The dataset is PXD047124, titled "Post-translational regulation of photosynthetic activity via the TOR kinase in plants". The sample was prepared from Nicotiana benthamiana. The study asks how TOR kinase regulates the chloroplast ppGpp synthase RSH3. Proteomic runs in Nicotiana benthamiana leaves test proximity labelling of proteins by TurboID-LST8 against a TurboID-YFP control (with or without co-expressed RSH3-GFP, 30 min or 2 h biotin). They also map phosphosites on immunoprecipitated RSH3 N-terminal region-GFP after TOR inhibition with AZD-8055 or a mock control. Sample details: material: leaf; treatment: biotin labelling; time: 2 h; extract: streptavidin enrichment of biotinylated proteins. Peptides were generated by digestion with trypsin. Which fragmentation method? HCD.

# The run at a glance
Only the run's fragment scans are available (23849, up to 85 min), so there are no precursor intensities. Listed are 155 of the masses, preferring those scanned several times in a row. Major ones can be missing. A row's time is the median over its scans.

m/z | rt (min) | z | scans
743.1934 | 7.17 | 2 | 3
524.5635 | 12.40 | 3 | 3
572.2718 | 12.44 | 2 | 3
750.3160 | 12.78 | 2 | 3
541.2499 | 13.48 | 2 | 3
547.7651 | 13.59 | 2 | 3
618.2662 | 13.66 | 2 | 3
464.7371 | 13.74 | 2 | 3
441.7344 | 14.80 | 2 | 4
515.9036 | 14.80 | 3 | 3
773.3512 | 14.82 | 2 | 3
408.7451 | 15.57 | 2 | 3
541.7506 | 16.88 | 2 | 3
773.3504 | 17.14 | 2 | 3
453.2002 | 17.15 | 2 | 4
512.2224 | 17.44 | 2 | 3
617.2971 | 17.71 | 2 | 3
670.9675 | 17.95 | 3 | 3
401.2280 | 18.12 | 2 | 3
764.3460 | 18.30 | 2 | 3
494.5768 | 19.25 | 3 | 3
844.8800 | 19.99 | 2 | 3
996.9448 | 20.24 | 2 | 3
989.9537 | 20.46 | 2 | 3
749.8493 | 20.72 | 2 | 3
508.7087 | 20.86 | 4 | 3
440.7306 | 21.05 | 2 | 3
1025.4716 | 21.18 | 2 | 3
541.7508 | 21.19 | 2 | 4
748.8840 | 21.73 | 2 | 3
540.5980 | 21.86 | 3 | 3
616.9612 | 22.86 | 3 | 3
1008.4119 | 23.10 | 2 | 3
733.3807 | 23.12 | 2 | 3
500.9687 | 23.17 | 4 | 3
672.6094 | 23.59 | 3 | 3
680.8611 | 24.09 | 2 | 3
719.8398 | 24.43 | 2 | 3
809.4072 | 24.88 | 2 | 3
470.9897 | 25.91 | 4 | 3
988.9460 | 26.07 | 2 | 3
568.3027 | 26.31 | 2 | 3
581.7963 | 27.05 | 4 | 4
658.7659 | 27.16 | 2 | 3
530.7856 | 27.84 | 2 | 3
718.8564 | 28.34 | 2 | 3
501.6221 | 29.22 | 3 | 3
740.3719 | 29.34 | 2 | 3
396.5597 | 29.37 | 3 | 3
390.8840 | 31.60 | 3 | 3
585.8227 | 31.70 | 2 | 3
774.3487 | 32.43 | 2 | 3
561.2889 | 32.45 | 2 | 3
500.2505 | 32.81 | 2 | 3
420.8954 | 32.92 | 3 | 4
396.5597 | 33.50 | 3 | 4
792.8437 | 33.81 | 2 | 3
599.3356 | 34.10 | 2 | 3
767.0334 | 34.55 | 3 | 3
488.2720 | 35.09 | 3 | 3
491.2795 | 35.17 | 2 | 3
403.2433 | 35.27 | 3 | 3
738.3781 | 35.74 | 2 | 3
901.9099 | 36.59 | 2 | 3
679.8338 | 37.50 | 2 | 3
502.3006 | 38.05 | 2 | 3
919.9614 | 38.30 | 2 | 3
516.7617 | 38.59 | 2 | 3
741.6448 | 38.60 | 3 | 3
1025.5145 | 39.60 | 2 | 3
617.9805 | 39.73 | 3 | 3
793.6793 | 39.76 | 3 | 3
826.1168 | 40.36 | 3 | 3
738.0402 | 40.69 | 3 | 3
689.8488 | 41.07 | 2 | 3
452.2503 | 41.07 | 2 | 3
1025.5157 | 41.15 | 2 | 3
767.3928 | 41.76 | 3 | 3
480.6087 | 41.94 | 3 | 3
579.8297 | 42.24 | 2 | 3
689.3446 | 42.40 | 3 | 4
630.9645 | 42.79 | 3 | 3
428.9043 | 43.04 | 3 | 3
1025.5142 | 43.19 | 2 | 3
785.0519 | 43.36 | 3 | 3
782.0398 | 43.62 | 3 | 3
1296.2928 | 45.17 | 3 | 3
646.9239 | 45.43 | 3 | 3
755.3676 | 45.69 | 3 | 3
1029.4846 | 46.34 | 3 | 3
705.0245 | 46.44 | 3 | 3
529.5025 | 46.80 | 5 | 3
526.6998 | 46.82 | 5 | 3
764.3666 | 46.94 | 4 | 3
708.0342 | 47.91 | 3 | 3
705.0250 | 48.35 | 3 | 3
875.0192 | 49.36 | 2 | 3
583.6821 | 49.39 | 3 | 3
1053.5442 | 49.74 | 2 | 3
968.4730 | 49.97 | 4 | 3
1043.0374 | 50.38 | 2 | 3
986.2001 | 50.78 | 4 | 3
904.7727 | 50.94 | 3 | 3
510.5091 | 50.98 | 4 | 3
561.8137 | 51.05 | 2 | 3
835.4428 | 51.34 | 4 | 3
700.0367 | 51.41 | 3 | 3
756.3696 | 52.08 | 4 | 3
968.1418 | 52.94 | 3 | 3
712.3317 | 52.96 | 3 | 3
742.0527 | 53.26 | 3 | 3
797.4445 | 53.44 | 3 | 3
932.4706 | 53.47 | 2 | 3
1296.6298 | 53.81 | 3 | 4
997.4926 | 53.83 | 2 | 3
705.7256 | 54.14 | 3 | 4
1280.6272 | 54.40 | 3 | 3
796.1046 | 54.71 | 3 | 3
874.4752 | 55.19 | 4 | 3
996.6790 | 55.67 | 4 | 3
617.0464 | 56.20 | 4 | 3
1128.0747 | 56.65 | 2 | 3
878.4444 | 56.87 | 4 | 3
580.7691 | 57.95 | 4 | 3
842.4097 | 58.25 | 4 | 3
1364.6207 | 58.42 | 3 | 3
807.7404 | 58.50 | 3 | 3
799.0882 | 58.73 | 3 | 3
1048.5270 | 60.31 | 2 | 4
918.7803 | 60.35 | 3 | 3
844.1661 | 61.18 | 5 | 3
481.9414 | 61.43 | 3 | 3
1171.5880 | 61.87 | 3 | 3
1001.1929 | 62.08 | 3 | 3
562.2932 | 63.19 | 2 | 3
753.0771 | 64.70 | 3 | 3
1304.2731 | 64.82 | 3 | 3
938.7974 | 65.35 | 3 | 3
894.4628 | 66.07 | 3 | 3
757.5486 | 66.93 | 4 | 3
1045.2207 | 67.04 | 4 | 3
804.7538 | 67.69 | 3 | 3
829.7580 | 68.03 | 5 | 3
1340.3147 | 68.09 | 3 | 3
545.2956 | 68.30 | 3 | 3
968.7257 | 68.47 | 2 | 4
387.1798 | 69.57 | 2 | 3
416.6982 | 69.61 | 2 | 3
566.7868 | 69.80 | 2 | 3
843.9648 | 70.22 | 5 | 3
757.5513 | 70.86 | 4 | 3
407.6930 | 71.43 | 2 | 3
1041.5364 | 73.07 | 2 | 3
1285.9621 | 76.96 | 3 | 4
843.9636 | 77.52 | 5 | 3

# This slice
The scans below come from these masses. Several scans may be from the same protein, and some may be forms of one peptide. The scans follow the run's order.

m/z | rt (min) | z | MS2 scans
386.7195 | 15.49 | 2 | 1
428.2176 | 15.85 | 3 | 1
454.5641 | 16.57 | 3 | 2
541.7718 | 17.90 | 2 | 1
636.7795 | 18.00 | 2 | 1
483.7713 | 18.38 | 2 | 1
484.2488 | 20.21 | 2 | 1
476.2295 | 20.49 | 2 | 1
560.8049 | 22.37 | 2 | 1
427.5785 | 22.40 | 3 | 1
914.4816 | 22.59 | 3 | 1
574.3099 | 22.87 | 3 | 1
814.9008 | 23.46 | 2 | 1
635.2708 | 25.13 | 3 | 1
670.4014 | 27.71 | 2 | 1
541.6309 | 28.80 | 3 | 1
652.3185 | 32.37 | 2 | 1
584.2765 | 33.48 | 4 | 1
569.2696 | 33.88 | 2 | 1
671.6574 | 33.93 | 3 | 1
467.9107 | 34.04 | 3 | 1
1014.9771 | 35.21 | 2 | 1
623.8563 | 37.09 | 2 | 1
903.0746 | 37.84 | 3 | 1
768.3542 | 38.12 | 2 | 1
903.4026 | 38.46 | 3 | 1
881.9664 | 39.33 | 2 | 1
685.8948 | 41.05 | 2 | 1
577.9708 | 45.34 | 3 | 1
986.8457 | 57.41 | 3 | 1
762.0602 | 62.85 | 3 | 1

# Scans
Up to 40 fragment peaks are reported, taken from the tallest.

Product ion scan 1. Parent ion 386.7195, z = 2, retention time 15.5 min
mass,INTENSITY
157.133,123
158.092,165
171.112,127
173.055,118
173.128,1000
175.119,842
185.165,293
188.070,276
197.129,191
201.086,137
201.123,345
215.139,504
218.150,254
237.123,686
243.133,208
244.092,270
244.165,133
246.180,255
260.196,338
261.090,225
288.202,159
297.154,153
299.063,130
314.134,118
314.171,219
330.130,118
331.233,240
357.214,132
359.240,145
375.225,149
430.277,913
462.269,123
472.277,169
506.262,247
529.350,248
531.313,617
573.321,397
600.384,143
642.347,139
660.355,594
Assignment: GDAVAAIR [confident]
Source protein: Huntingtin-interacting protein K (LOC104238814, A0A1U7XPN3, Nicotiana sylvestris)
Peak assignments:
  158.092 y(1)-NH3
  173.055 b(2)
  175.119 y(1)
  244.092 b(3)
  288.202 y(2)
  359.240 y(3)
  430.277 y(4)
  529.350 y(5)
  600.384 y(6)

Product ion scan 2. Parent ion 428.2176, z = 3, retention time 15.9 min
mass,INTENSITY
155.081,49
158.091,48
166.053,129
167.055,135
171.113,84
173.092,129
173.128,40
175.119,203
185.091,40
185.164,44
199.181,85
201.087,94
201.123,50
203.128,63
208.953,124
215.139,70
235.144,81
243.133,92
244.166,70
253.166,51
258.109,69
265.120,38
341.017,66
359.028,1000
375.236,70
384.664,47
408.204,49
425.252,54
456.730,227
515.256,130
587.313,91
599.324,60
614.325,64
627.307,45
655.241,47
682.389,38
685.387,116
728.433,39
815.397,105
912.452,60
Assignment: AEGIPSESHVTR [confident]
Source protein: CSC1-like protein ERD4 (LOC104230485, A0A1U7WNU7, Nicotiana sylvestris)
Peak assignments:
  158.091 y(1)-NH3
  173.092 a(2)
  175.119 y(1)
  201.087 b(2)
  258.109 b(3)
  375.236 y(3)
  408.204 y(7)++
  456.730 y(8)++
  599.324 y(5)
  815.397 y(7)
  912.452 y(8)

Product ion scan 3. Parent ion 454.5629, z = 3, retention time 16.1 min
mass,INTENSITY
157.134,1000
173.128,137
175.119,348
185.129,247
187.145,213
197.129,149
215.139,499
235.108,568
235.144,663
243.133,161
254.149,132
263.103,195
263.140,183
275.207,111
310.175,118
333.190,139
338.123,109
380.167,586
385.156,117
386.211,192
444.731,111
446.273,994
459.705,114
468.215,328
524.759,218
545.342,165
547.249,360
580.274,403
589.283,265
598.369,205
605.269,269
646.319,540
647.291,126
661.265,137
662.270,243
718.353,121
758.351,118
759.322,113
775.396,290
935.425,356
Assignment: ALELC[+57.0215]NEEQKK [confident]
Source protein: Farnesyl pyrophosphate synthase (LOC107806551, A0A1S4BBL2, Nicotiana tabacum)
Peak assignments:
  157.134 a(2)
  185.129 b(2)
  275.207 y(2)
  459.705 y(7)-NH3++
  468.215 y(7)++
  524.759 y(8)++
  580.274 y(9)-H2O++
  589.283 y(9)++
  775.396 y(6)
  935.425 y(7)

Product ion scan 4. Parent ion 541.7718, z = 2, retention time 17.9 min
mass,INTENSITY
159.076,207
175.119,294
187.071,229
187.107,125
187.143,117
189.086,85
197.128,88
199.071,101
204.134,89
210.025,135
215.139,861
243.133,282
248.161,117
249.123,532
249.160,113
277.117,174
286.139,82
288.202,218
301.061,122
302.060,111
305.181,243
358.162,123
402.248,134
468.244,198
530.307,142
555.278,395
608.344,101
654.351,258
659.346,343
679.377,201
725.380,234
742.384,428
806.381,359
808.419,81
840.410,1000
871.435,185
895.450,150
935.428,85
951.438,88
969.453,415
Assignment: LEDAVSYGTK [confident]
Source protein: Clustered mitochondria protein homolog isoform X1 (LOC104214095, A0A1U7V186, Nicotiana sylvestris)
Peak assignments:
  159.076 int. GT
  187.071 int. DA
  187.107 int. VS
  215.139 a(2)
  243.133 b(2)
  248.161 y(2)
  286.139 int. DAV
  305.181 y(3)
  358.162 b(3)
  468.244 y(4)
  555.278 y(5)
  654.351 y(6)
  725.380 y(7)
  840.410 y(8)
  951.438 y(9)-H2O
  969.453 y(9)
Probably mixed in: FEM[+15.9949]EQNLR (2+), giving y(1) 175.119, b(2) 277.117, y(2) 288.202, y(3) 402.248, y(4) 530.307, y(5) 659.346, y(6) 806.381, y(7) 935.428

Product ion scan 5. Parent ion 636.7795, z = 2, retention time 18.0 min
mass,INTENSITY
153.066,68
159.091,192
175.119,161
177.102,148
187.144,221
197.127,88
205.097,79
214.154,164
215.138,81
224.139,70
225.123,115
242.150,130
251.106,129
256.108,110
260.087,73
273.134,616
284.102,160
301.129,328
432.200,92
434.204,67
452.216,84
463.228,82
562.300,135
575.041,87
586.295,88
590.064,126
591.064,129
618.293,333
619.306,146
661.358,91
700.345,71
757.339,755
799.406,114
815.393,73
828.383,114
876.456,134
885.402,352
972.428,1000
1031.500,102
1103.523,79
Assignment: NWSGAPNNPC[+57.0215]R [confident]
Source protein: Transmembrane 9 superfamily member (LOC104225889, A0A1U7WBQ9, Nicotiana sylvestris)
Peak assignments:
  159.091 immonium W
  175.119 y(1)
  273.134 a(2)
  284.102 b(2)-NH3
  301.129 b(2)
  432.200 y(3)
  757.339 y(6)
  828.383 y(7)
  885.402 y(8)
  972.428 y(9)

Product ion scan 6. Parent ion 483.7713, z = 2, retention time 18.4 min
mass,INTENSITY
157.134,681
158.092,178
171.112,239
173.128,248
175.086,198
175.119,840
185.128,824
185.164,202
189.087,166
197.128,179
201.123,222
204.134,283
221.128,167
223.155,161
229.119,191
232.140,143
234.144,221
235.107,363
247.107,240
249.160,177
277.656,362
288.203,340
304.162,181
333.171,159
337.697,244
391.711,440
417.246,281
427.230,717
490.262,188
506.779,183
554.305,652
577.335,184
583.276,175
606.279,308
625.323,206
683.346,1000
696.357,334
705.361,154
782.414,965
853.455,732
Assignment: IAVEHLER [confident]
Source protein: T-complex protein 1 subunit epsilon (LOC107763390, A0A1S3XBR3, Nicotiana tabacum)
Peak assignments:
  157.134 a(2)
  158.092 y(1)-NH3
  171.112 int. AV
  175.119 y(1)
  185.128 b(2)
  201.123 int. VE-CO
  229.119 int. VE
  277.656 y(4)++
  304.162 y(2)
  333.171 y(5)-H2O++
  391.711 y(6)++
  417.246 y(3)
  427.230 y(7)++
  554.305 y(4)
  683.346 y(5)
  782.414 y(6)
  853.455 y(7)

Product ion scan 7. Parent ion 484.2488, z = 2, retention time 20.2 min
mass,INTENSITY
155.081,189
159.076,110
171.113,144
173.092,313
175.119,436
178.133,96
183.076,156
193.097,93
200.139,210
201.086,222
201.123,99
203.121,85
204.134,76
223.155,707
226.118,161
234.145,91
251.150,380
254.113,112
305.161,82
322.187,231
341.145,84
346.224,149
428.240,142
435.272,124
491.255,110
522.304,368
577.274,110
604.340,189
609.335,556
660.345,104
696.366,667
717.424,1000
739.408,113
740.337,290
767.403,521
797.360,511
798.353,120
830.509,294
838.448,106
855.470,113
Assignment: EAASSSIFR [fairly confident]
Source protein: Vesicle-fusing ATPase (LOC104212421, A0A1U7VCD0, Nicotiana sylvestris)
Peak assignments:
  159.076 int. AS
  173.092 a(2)
  175.119 y(1)
  183.076 b(2)-H2O
  201.086 b(2)
  201.123 int. SI
  254.113 b(3)-H2O
  305.161 y(2)-NH3
  322.187 y(2)
  341.145 b(4)-H2O
  435.272 y(3)
  522.304 y(4)
  609.335 y(5)
  696.366 y(6)
  767.403 y(7)
  838.448 y(8)

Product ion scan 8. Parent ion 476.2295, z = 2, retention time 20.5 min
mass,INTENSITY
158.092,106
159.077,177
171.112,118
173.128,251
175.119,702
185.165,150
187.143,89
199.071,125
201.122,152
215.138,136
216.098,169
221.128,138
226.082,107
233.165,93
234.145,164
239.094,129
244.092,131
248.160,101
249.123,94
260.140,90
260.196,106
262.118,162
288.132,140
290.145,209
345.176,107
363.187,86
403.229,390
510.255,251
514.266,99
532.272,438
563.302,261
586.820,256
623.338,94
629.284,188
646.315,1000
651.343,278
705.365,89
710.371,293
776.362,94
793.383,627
Assignment: GTFNELDR [confident]
Source protein: CSC1-like protein ERD4 (LOC104230485, A0A1U7WNU7, Nicotiana sylvestris)
Peak assignments:
  158.092 y(1)-NH3
  159.077 b(2)
  175.119 y(1)
  216.098 int. NE-CO
  221.128 int. TF-CO
  226.082 int. NE-H2O
  244.092 int. NE
  249.123 int. TF
  262.118 int. FN
  288.132 b(3)-H2O
  290.145 y(2)
  403.229 y(3)
  514.266 y(4)-H2O
  532.272 y(4)
  629.284 y(5)-NH3
  646.315 y(5)
  776.362 y(6)-NH3
  793.383 y(6)

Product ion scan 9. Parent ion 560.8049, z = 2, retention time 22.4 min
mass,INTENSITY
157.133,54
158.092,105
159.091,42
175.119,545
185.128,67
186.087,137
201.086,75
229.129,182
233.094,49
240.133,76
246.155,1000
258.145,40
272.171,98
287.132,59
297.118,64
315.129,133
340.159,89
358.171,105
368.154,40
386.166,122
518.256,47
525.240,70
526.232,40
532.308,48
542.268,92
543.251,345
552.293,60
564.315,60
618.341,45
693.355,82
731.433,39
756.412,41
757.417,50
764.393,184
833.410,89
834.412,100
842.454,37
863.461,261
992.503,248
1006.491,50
Assignment: KEVAEFIER [confident]
Source protein: Glutamate--glyoxylate aminotransferase 2 (LOC104216677, A0A1U7VJI5, Nicotiana sylvestris)
Peak assignments:
  158.092 y(1)-NH3
  175.119 y(1)
  240.133 b(2)-H2O
  258.145 b(2)
  287.132 y(2)-NH3
  552.293 precursor-NH3++
  564.315 y(4)
  693.355 y(5)
  764.393 y(6)
  863.461 y(7)
  992.503 y(8)

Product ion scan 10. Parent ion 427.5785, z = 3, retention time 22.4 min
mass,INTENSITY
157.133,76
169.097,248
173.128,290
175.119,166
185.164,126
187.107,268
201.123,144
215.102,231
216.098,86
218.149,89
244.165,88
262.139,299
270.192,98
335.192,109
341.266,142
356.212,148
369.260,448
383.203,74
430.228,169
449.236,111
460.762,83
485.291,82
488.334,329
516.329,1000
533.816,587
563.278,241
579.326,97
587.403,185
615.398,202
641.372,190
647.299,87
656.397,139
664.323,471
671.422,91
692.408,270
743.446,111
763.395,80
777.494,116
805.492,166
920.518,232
Assignment: VDPERPVLIDK [fairly confident]
Source protein: Carbamoyl phosphate synthase arginine-specific large chain, chloroplastic (LOC104211166, A0A1U7V9H6, Nicotiana sylvestris)
Peak assignments:
  187.107 a(2)
  215.102 b(2)
  262.139 y(2)
  356.212 y(9)+++
  485.291 y(8)++
  533.816 y(9)++

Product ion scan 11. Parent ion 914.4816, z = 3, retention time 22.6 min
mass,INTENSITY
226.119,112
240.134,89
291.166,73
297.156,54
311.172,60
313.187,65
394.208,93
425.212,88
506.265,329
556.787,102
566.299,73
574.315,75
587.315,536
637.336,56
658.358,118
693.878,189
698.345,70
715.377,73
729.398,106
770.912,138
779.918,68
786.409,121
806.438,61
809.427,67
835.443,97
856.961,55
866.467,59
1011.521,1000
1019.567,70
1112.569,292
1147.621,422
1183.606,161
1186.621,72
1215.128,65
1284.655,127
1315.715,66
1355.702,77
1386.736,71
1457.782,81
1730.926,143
Assignment: not identified

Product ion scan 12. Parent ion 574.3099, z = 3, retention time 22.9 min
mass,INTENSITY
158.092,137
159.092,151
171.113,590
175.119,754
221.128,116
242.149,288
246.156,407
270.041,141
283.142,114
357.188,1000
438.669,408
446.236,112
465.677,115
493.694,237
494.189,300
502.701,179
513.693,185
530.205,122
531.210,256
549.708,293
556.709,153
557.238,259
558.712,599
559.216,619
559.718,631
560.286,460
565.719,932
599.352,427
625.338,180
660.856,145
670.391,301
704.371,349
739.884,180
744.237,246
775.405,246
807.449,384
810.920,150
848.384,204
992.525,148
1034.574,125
Assignment: VAAASASQNLHAPIVDR as its M+1 isotope [confident]
Source protein: CSC1-like protein ERD4 (LOC104230485, A0A1U7WNU7, Nicotiana sylvestris)
Peak assignments:
  158.092 y(1)-NH3
  171.113 b(2)
  175.119 y(1)
  242.149 b(3)
  599.352 y(5)
  625.338 y(11)++
  660.856 y(12)++
  670.391 y(6)
  704.371 y(13)++
  739.884 y(14)++
  775.405 y(15)++
  807.449 y(7)
  810.920 y(16)++
  1034.574 y(9)

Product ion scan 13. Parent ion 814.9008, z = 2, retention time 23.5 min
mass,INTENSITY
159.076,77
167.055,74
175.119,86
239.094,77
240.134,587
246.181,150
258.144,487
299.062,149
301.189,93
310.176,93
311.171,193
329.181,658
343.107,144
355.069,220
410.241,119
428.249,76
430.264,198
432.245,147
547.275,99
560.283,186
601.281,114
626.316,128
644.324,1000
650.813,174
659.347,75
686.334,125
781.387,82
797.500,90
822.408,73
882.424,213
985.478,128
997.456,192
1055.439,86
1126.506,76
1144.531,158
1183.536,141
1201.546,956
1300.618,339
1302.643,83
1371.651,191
Assignment: GTVAVGFDTHPN[+0.9840]GEVK [confident]
Source protein: monodehydroascorbate reductase (NADH) (LOC107779915, A0A1S3YUT4, Nicotiana tabacum)
Peak assignments:
  159.076 b(2)
  240.134 b(3)-H2O
  246.181 y(2)
  258.144 b(3)
  301.189 a(4)
  311.171 b(4)-H2O
  329.181 b(4)
  410.241 b(5)-H2O
  428.249 b(5)
  432.245 y(4)
  547.275 y(5)
  601.281 y(11)++
  626.316 y(6)-H2O
  644.324 y(6)
  650.813 y(12)++
  686.334 y(13)++
  781.387 y(7)
  882.424 y(8)
  985.478 b(10)
  997.456 y(9)
  1126.506 y(10)-H2O
  1144.531 y(10)
  1183.536 y(11)-H2O
  1201.546 y(11)
  1300.618 y(12)
  1371.651 y(13)

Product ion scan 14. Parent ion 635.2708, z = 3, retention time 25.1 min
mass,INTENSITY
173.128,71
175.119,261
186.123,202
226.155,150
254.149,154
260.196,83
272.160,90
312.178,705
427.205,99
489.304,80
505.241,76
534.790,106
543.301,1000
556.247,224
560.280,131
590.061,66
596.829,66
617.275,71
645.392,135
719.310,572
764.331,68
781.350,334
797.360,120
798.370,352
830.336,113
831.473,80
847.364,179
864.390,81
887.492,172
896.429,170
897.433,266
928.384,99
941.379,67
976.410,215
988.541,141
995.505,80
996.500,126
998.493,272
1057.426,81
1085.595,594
Assignment: KFNDEFM[+15.9949]EQYEDHR [confident]
Source protein: Glutamate--glyoxylate aminotransferase 2 (LOC104216677, A0A1U7VJI5, Nicotiana sylvestris)
Peak assignments:
  175.119 y(1)
  312.178 y(2)
  427.205 y(3)
  505.241 b(4)
  556.247 y(4)
  719.310 y(5)
  764.331 b(6)-NH3
  781.350 b(6)
  830.336 y(6)-NH3
  847.364 y(6)
  864.390 b(7)-CH4SO
  928.384 b(7)
  976.410 y(7)
  1057.426 b(8)

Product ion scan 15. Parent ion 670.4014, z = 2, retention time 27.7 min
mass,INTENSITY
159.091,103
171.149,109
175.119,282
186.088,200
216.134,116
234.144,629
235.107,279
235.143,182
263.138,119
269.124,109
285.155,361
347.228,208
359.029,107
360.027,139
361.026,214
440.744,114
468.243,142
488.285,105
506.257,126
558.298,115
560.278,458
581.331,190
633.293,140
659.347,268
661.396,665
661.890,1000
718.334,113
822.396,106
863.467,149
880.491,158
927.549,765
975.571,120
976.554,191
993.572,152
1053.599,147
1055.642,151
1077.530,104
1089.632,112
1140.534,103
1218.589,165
Assignment: QGVKPGELAIISK [confident]
Source protein: monodehydroascorbate reductase (NADH) (LOC107779915, A0A1S3YUT4, Nicotiana tabacum)
Peak assignments:
  186.088 b(2)
  216.134 y(2)-H2O
  234.144 y(2)
  285.155 b(3)
  347.228 y(3)
  440.744 b(9)++
  468.243 int. PGELA
  488.285 b(10)-H2O++
  581.331 int. PGELAI
  661.396 precursor-H2O++
  661.890 precursor-NH3++
  863.467 b(9)-NH3
  880.491 b(9)
  927.549 y(9)
  993.572 b(10)
  1055.642 y(10)
  1089.632 b(11)-NH3

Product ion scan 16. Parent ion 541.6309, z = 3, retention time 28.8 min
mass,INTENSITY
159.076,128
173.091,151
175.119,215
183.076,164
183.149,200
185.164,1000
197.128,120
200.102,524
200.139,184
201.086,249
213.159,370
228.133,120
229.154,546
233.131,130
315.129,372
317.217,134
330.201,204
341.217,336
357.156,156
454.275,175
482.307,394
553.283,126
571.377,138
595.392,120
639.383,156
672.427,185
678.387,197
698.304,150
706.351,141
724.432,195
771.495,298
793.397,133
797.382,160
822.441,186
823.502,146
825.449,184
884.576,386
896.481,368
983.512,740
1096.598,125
Assignment: VIAENLSAEEIHGLK [confident]
Source protein: non-specific serine/threonine protein kinase (LOC104244774, A0A1U7Y9E9, Nicotiana sylvestris)
Peak assignments:
  185.164 a(2)
  213.159 b(2)
  315.129 int. AEN
  317.217 y(3)
  454.275 y(4)
  678.387 y(6)-H2O
  825.449 y(7)
  896.481 y(8)
  983.512 y(9)
  1096.598 y(10)

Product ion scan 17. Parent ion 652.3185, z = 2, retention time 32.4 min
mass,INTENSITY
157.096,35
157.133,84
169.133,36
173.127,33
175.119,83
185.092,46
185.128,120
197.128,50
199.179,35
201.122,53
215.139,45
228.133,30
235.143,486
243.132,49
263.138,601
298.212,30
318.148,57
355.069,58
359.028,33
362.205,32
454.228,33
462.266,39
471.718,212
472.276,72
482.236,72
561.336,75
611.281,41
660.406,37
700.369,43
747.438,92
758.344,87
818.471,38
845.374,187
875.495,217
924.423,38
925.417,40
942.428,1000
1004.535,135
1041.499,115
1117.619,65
Assignment: VYVPSFESYGR [confident]
Source protein: CSC1-like protein ERD4 (LOC104230485, A0A1U7WNU7, Nicotiana sylvestris)
Peak assignments:
  157.096 int. PS-CO
  169.133 int. VP-CO
  175.119 y(1)
  185.092 int. PS
  197.128 int. VP
  235.143 a(2)
  263.138 b(2)
  362.205 b(3)
  471.718 y(8)++
  482.236 y(4)
  611.281 y(5)
  758.344 y(6)
  845.374 y(7)
  924.423 y(8)-H2O
  942.428 y(8)
  1041.499 y(9)

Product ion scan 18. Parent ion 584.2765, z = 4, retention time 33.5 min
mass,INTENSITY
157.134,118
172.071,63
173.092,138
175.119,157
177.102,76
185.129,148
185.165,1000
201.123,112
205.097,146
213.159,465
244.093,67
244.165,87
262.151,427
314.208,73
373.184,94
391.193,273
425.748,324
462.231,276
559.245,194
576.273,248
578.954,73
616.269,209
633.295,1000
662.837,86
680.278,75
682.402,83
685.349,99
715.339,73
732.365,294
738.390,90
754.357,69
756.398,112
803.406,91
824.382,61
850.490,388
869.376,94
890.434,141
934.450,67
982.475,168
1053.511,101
Assignment: none found

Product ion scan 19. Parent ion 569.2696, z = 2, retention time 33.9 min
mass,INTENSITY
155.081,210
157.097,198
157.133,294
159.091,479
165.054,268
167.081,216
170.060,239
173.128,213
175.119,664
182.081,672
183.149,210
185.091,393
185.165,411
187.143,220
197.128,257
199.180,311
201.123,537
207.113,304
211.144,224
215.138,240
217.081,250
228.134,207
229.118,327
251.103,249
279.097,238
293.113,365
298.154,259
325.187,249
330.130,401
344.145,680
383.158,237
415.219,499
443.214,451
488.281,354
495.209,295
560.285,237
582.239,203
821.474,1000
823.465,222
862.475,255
Assignment: IDDVISPSEY [confident]
Source protein: T-complex protein 1 subunit epsilon (LOC107763390, A0A1S3XBR3, Nicotiana tabacum)
Peak assignments:
  182.081 y(1)
  201.123 a(2)
  229.118 b(2)
  293.113 y(2)-H2O
  330.130 int. DDV
  344.145 b(3)
  415.219 a(4)
  443.214 b(4)
  495.209 y(4)
  582.239 y(5)

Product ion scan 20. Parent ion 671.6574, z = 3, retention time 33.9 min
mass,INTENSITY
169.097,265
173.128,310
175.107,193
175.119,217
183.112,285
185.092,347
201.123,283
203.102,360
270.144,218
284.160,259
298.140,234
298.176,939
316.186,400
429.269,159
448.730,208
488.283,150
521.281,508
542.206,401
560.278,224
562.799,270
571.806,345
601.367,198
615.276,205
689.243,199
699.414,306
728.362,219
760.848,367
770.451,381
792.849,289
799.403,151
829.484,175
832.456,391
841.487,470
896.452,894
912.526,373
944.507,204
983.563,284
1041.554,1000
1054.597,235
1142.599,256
Assignment: TTILPAEEDM[+15.9949]PAIM[+15.9949]SSFK [fairly confident]
Source protein: Glutamate--glyoxylate aminotransferase 2 (LOC104216677, A0A1U7VJI5, Nicotiana sylvestris)
Peak assignments:
  175.107 a(2)
  185.092 b(2)-H2O
  203.102 b(2)
  298.140 int. PAE
  298.176 b(3)-H2O
  316.186 b(3)
  429.269 b(4)
  448.730 y(8)++
  542.206 int. PAEED
  615.276 y(5)
  689.243 int. PAEEDM[+15.9949]
  728.362 y(6)
  760.848 y(14)-CH4SO++
  792.849 y(14)++
  799.403 y(7)
  832.456 y(8)-CH4SO
  896.452 y(8)

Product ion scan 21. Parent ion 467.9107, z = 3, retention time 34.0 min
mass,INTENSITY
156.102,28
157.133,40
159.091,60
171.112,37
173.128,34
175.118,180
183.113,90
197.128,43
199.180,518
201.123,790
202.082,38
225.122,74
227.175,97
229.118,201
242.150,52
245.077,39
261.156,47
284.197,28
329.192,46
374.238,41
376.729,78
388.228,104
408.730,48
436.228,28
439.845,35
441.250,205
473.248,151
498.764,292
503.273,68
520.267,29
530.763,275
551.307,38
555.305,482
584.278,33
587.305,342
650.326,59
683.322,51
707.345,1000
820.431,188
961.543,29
Assignment: DLLDEALM[+15.9949]RPGR [confident]
Source protein: Vesicle-fusing ATPase (LOC104212421, A0A1U7VCD0, Nicotiana sylvestris)
Peak assignments:
  175.118 y(1)
  201.123 a(2)
  229.118 b(2)
  329.192 y(3)
  376.729 y(7)-CH4SO++
  408.730 y(7)++
  441.250 y(8)-CH4SO++
  473.248 y(8)++
  498.764 y(9)-CH4SO++
  530.763 y(9)++
  555.305 y(10)-CH4SO++
  587.305 y(10)++
Probably mixed in: IIGFDNVR (2+), giving b(2) 227.175, b(3) 284.197, y(3) 388.228, y(5) 650.326, y(6) 707.345, y(7) 820.431

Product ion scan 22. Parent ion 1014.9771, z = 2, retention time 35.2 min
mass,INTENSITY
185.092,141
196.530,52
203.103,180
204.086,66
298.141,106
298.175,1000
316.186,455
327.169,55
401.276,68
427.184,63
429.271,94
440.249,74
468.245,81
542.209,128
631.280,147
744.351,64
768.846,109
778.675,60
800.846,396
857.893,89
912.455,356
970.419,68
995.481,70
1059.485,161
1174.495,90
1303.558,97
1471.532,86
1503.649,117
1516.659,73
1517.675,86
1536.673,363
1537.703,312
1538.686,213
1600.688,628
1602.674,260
Against scan 20, this peptide measures about 15.99 Da heavier. Recurring here: that scan's b(2), b(3) and b(4). Shifted by that mass, divided by the ion's charge: scan 20's y(5) to 631.280, y(6) to 744.351, y(8) to 912.455, y(14)++ to 800.846.
Assignment: TTILPAEEDM[+15.9949]PAIM[+31.9898]SSFK [fairly confident]
Source protein: Glutamate--glyoxylate aminotransferase 2 (LOC104216677, A0A1U7VJI5, Nicotiana sylvestris)
Peak assignments:
  185.092 b(2)-H2O
  203.103 b(2)
  298.141 int. PAE
  298.175 b(3)-H2O
  316.186 b(3)
  401.276 a(4)
  427.184 int. PAEE
  429.271 b(4)
  468.245 y(4)
  542.209 int. PAEED
  631.280 y(5)
  744.351 y(6)
  768.846 y(14)-CH4SO++
  800.846 y(14)++
  912.455 y(8)
  995.481 y(9)-CH4SO
  1059.485 y(9)
  1303.558 y(11)
  1503.649 y(13)
  1600.688 y(14)

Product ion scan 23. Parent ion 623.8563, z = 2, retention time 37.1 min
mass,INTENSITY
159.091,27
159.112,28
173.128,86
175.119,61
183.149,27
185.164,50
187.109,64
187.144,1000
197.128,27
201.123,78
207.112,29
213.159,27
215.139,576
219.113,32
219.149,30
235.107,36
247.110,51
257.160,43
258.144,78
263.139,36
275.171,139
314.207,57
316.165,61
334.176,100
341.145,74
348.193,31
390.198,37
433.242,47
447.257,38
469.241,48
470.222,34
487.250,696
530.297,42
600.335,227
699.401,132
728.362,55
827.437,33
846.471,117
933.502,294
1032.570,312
Assignment: TIVSFVLPDQK [confident]
Source protein: Voltage-dependent anion-selective channel protein (LOC107818419, A0A1S4CFG1, Nicotiana tabacum)
Peak assignments:
  159.112 int. VS-CO
  185.164 int. IV-CO
  187.109 int. VS
  187.144 a(2)
  197.128 b(2)-H2O
  207.112 int. SF-CO
  213.159 int. IV
  215.139 b(2)
  235.107 int. SF
  257.160 y(2)-H2O
  258.144 y(2)-NH3
  275.171 y(2)
  314.207 b(3)
  316.165 int. VSF-H2O
  334.176 int. VSF
  341.145 int. PDQ
  390.198 y(3)
  433.242 int. VSFV
  447.257 int. IVSF
  469.241 y(4)-H2O
  470.222 y(4)-NH3
  487.250 y(4)
  530.297 b(5)-H2O
  600.335 y(5)
  699.401 y(6)
  846.471 y(7)
  933.502 y(8)
  1032.570 y(9)

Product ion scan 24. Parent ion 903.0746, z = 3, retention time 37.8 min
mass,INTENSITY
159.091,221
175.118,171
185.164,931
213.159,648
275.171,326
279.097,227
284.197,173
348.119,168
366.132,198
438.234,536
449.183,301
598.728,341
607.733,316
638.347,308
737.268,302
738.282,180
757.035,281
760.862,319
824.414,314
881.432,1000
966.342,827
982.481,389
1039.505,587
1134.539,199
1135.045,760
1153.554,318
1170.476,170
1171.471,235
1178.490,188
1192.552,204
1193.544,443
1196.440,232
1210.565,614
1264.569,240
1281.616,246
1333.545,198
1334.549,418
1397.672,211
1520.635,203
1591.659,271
Assignment: VIPGFM[+15.9949]C[+57.0215]QGGDFTAGNGTGGESIYGAK [fairly confident]
Source protein: Peptidyl-prolyl cis-trans isomerase (LOC104236415, A0A1U7XG51, Nicotiana sylvestris)
Peak assignments:
  185.164 a(2)
  213.159 b(2)
  275.171 y(3)
  438.234 y(4)
  449.183 int. PGFM[+15.9949]
  638.347 y(6)
  737.268 int. PGFM[+15.9949]C[+57.0215]Q
  824.414 y(8)
  881.432 y(9)
  982.481 y(10)
  1039.505 y(11)
  1153.554 y(12)
  1178.490 b(11)
  1192.552 y(13)-H2O
  1193.544 y(13)-NH3
  1210.565 y(13)
  1264.569 y(14)-NH3
  1281.616 y(14)

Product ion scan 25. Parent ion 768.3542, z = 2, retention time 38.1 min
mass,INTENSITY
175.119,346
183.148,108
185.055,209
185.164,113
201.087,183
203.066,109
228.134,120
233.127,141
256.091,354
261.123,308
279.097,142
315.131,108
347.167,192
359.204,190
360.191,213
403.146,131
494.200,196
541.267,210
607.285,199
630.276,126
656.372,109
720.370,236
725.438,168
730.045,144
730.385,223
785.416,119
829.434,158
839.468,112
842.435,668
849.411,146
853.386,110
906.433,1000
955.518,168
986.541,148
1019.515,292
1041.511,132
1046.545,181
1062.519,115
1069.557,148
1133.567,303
Assignment: DSAENLGELLM[+15.9949]GDR [confident]
Source protein: Transmembrane 9 superfamily member (LOC104225595, A0A1U7W6T4, Nicotiana sylvestris)
Peak assignments:
  175.119 y(1)
  185.055 b(2)-H2O
  201.087 int. AE
  203.066 b(2)
  228.134 int. NL
  256.091 b(3)-H2O
  315.131 int. AEN
  347.167 y(3)
  403.146 b(4)
  494.200 y(4)
  607.285 y(5)
  630.276 b(6)
  656.372 y(6)-CH4SO
  720.370 y(6)
  785.416 y(7)-CH4SO
  842.435 y(8)-CH4SO
  849.411 y(7)
  906.433 y(8)
  955.518 y(9)-CH4SO
  1019.515 y(9)
  1069.557 y(10)-CH4SO
  1133.567 y(10)

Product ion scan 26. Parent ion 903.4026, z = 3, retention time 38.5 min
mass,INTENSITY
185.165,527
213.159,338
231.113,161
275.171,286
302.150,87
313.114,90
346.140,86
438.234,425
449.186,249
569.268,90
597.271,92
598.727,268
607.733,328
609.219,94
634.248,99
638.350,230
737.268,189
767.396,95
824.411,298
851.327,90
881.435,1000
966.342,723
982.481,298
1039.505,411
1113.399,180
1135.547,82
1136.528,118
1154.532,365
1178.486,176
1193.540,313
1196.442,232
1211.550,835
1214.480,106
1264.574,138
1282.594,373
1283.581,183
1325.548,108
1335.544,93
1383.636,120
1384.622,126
Relative to scan 24, this peptide measures about 0.98 Da heavier. Shared peaks include that scan's b(11), y(3), y(4), y(6), y(8), y(9), y(10) and y(11). Moved by the same mass: that scan's y(12) to 1154.532, y(13) to 1211.550, y(14) to 1282.594.
Assignment: VIPGFM[+15.9949]C[+57.0215]QGGDFTAGN[+0.9840]GTGGESIYGAK [leaning] / VIP[+15.9949]GFMC[+57.0215]QGGDFTAGN[+0.9840]GTGGESIYGAK [doubtful]
The fragments leave the site open.
Source protein: Peptidyl-prolyl cis-trans isomerase (LOC104236415, A0A1U7XG51, Nicotiana sylvestris)
Peak assignments (first sequence):
  185.165 a(2)
  213.159 b(2)
  275.171 y(3)
  302.150 int. PGF
  438.234 y(4)
  449.186 int. PGFM[+15.9949]
  597.271 y(13)-H2O++
  609.219 int. PGFM[+15.9949]C[+57.0215]
  638.350 y(6)
  737.268 int. PGFM[+15.9949]C[+57.0215]Q
  767.396 y(7)
  824.411 y(8)
  881.435 y(9)
  982.481 y(10)
  1039.505 y(11)
  1136.528 y(12)-H2O
  1154.532 y(12)
  1178.486 b(11)
  1193.540 y(13)-H2O
  1211.550 y(13)
  1264.574 y(14)-H2O
  1282.594 y(14)
  1383.636 y(15)

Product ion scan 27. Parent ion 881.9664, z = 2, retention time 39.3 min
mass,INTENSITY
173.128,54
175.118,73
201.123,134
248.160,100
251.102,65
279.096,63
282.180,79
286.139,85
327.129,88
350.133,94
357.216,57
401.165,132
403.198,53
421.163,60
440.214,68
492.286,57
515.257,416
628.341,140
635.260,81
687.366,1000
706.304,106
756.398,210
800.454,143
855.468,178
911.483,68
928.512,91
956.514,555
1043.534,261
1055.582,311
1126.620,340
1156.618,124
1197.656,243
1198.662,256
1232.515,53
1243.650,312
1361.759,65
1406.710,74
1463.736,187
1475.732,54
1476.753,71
Assignment: LSVGYSLDQIPNDITK [confident]
Source protein: Carbamoyl phosphate synthase arginine-specific large chain, chloroplastic (LOC104211166, A0A1U7V9H6, Nicotiana sylvestris)
Peak assignments:
  173.128 a(2)
  201.123 b(2)
  248.160 y(2)
  251.102 int. YS
  282.180 b(3)-H2O
  327.129 int. PND
  357.216 b(4)
  440.214 int. IPND
  687.366 y(6)
  800.454 y(7)
  911.483 y(8)-NH3
  928.512 y(8)
  1043.534 y(9)
  1156.618 y(10)
  1243.650 y(11)
  1406.710 y(12)
  1463.736 y(13)
Probably mixed in: DGIDYAAVTVQLPGGER (2+), giving y(1) 175.118, b(3) 286.139, b(4) 401.165, y(5) 515.257, y(6) 628.341, b(7) 706.304, y(7) 756.398, y(8) 855.468, y(9) 956.514, y(10) 1055.582, y(11) 1126.620, y(12) 1197.656

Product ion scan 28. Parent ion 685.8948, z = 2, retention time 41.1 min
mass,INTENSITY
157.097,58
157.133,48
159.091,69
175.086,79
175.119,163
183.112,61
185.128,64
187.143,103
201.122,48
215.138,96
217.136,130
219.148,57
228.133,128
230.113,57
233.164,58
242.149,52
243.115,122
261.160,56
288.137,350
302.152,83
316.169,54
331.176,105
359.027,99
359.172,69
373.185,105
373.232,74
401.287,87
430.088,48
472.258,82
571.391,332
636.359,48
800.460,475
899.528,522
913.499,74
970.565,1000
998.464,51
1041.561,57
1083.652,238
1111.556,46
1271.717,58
Assignment: VGMIAVNDGILLR [confident]
Source protein: Farnesyl pyrophosphate synthase (LOC107806551, A0A1S4BBL2, Nicotiana tabacum)
Peak assignments:
  157.097 b(2)
  157.133 int. IA-CO
  175.119 y(1)
  185.128 int. IA
  288.137 b(3)
  302.152 int. GMI
  316.169 int. MIA
  401.287 y(3)
  472.258 b(5)
  571.391 y(5)
  636.359 y(12)++
  800.460 y(7)
  899.528 y(8)
  970.565 y(9)
  1083.652 y(10)
  1271.717 y(12)

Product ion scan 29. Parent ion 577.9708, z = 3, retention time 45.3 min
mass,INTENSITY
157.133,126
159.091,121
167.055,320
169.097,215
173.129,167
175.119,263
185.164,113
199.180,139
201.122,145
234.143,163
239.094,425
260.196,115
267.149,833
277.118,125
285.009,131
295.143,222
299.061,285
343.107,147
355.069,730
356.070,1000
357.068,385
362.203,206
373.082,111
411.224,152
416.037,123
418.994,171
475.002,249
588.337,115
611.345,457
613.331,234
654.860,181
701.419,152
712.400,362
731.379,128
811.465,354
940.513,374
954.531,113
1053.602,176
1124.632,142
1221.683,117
Assignment: FFESPALEVVSHELK [confident]
Source protein: CSC1-like protein ERD4 (LOC104230485, A0A1U7WNU7, Nicotiana sylvestris)
Peak assignments:
  260.196 y(2)
  267.149 a(2)
  295.143 b(2)
  411.224 int. PALE
  611.345 y(11)++
  613.331 y(5)
  654.860 y(12)++
  712.400 y(6)
  811.465 y(7)
  940.513 y(8)
  1053.602 y(9)
  1124.632 y(10)
  1221.683 y(11)

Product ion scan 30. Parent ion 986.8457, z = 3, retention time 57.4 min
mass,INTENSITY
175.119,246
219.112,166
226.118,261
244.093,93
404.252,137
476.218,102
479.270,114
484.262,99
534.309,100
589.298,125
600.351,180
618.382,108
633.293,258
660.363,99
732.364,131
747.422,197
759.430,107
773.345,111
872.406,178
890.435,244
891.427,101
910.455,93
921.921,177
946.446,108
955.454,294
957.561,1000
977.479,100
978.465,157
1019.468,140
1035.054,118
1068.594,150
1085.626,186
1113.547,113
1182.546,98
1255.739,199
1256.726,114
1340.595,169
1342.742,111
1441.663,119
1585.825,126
Assignment: AFADALDSVPMALAENSGLQPIETLSAVK [fairly confident]
Source protein: T-complex protein 1 subunit epsilon (LOC107763390, A0A1S3XBR3, Nicotiana tabacum)
Peak assignments:
  219.112 b(2)
  226.118 int. QP
  244.093 int. EN
  404.252 y(4)
  476.218 b(5)
  484.262 int. PMALA
  534.309 y(10)-H2O++
  589.298 b(6)
  618.382 y(6)
  747.422 y(7)
  773.345 b(8)-H2O
  872.406 b(9)-H2O
  890.435 b(9)
  957.561 y(9)
  1035.054 y(20)++
  1068.594 y(10)-NH3
  1085.626 y(10)
  1255.739 y(12)
  1342.742 y(13)
  1585.825 y(15)

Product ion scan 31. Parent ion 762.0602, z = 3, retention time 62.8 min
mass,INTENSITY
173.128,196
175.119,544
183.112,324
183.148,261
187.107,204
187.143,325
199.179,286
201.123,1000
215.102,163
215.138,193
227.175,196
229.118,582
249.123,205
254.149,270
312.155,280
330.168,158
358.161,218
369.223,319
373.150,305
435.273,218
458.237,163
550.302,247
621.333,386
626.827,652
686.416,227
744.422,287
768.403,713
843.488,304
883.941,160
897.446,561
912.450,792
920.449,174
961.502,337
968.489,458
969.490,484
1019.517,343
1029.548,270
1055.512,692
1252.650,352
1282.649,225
Assignment: EFNLQSLGIGGLSAEFADIFR [fairly confident]
Source protein: Vesicle-fusing ATPase (LOC104212421, A0A1U7VCD0, Nicotiana sylvestris)
Peak assignments:
  175.119 y(1)
  249.123 a(2)
  373.150 b(3)-H2O
  435.273 y(3)
  550.302 y(4)
  621.333 y(5)
  768.403 y(6)
  897.446 y(7)
  968.489 y(8)
  969.490 y(8) M+1
  1055.512 y(9)
  1282.649 y(12)

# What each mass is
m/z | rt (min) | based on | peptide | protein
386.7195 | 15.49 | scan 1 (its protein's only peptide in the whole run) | GDAVAAIR | Huntingtin-interacting protein K (A0A1U7XPN3) (rests on one peptide)
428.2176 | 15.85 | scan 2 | AEGIPSESHVTR | CSC1-like protein ERD4 (A0A1U7WNU7)
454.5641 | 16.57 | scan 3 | ALELC[+57.0215]NEEQKK | Farnesyl pyrophosphate synthase (A0A1S4BBL2)
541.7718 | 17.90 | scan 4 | LEDAVSYGTK | Clustered mitochondria protein homolog isoform X1 (A0A1U7V186)
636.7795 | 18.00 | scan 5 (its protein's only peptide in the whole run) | NWSGAPNNPC[+57.0215]R | Transmembrane 9 superfamily member (A0A1U7WBQ9) (rests on one peptide)
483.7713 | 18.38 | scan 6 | IAVEHLER | T-complex protein 1 subunit epsilon (A0A1S3XBR3)
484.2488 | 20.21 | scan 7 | EAASSSIFR | Vesicle-fusing ATPase (A0A1U7VCD0)
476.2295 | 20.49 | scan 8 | GTFNELDR | CSC1-like protein ERD4 (A0A1U7WNU7)
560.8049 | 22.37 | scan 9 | KEVAEFIER | Glutamate--glyoxylate aminotransferase 2 (A0A1U7VJI5)
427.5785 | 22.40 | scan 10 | VDPERPVLIDK | Carbamoyl phosphate synthase arginine-specific large chain, chloroplastic (A0A1U7V9H6)
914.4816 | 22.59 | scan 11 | no label | -
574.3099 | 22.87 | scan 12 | VAAASASQNLHAPIVDR as its M+1 isotope | CSC1-like protein ERD4 (A0A1U7WNU7)
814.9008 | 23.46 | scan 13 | GTVAVGFDTHPN[+0.9840]GEVK | monodehydroascorbate reductase (NADH) (A0A1S3YUT4)
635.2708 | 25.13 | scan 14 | KFNDEFM[+15.9949]EQYEDHR | Glutamate--glyoxylate aminotransferase 2 (A0A1U7VJI5)
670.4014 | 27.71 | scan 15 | QGVKPGELAIISK | monodehydroascorbate reductase (NADH) (A0A1S3YUT4)
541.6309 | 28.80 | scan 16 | VIAENLSAEEIHGLK | non-specific serine/threonine protein kinase (A0A1U7Y9E9)
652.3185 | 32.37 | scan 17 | VYVPSFESYGR | CSC1-like protein ERD4 (A0A1U7WNU7)
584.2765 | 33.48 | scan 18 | no label | -
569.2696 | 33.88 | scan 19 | IDDVISPSEY | T-complex protein 1 subunit epsilon (A0A1S3XBR3)
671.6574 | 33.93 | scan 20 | TTILPAEEDM[+15.9949]PAIM[+15.9949]SSFK | Glutamate--glyoxylate aminotransferase 2 (A0A1U7VJI5)
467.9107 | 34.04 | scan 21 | DLLDEALM[+15.9949]RPGR | Vesicle-fusing ATPase (A0A1U7VCD0)
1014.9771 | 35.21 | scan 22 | TTILPAEEDM[+15.9949]PAIM[+31.9898]SSFK | Glutamate--glyoxylate aminotransferase 2 (A0A1U7VJI5)
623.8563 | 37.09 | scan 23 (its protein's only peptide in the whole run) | TIVSFVLPDQK | Voltage-dependent anion-selective channel protein (A0A1S4CFG1) (rests on one peptide)
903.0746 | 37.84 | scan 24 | VIPGFM[+15.9949]C[+57.0215]QGGDFTAGNGTGGESIYGAK | Peptidyl-prolyl cis-trans isomerase (A0A1U7XG51)
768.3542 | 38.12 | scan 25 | DSAENLGELLM[+15.9949]GDR | Transmembrane 9 superfamily member (A0A1U7W6T4)
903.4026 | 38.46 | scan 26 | VIPGFM[+15.9949]C[+57.0215]QGGDFTAGN[+0.9840]GTGGESIYGAK (site uncertain) | Peptidyl-prolyl cis-trans isomerase (A0A1U7XG51)
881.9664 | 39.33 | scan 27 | LSVGYSLDQIPNDITK | Carbamoyl phosphate synthase arginine-specific large chain, chloroplastic (A0A1U7V9H6)
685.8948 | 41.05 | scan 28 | VGMIAVNDGILLR | Farnesyl pyrophosphate synthase (A0A1S4BBL2)
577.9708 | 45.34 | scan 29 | FFESPALEVVSHELK | CSC1-like protein ERD4 (A0A1U7WNU7)
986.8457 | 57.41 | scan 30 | AFADALDSVPMALAENSGLQPIETLSAVK | T-complex protein 1 subunit epsilon (A0A1S3XBR3)
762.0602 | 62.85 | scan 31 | EFNLQSLGIGGLSAEFADIFR | Vesicle-fusing ATPase (A0A1U7VCD0)

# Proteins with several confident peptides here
- Scans 2, 8, 12, 17 and 29: 5 peptides of CSC1-like protein ERD4 (LOC104230485, A0A1U7WNU7, Nicotiana sylvestris). These scans cover residues 125-132, 321-337, 441-452, 601-611 and 667-681 of its 723 residues.
- Scans 3 and 28: 2 peptides of Farnesyl pyrophosphate synthase (LOC107806551, A0A1S4BBL2, Nicotiana tabacum). These scans cover residues 114-126 and 263-273 of its 342 residues.
- Scans 6, 19 and 30: 3 peptides of T-complex protein 1 subunit epsilon (LOC107763390, A0A1S3XBR3, Nicotiana tabacum). These scans cover residues 139-146, 446-474 and 526-535 of its 535 residues.
- Scans 7, 21 and 31: 3 peptides of Vesicle-fusing ATPase (LOC104212421, A0A1U7VCD0, Nicotiana sylvestris). These scans cover residues 197-205, 208-228 and 373-384 of its 739 residues.
- Scans 9, 14, 20 and 22: 3 peptides of Glutamate--glyoxylate aminotransferase 2 (LOC104216677, A0A1U7VJI5, Nicotiana sylvestris). These scans cover residues 114-122 and 445-476 of its 481 residues.
- Scans 10 and 27: 2 peptides of Carbamoyl phosphate synthase arginine-specific large chain, chloroplastic (LOC104211166, A0A1U7V9H6, Nicotiana sylvestris). These scans cover residues 418-433 and 847-857 of its 1198 residues.
- Scans 13 and 15: 2 peptides of monodehydroascorbate reductase (NADH) (LOC107779915, A0A1S3YUT4, Nicotiana tabacum). These scans cover residues 27-39 and 225-240 of its 434 residues.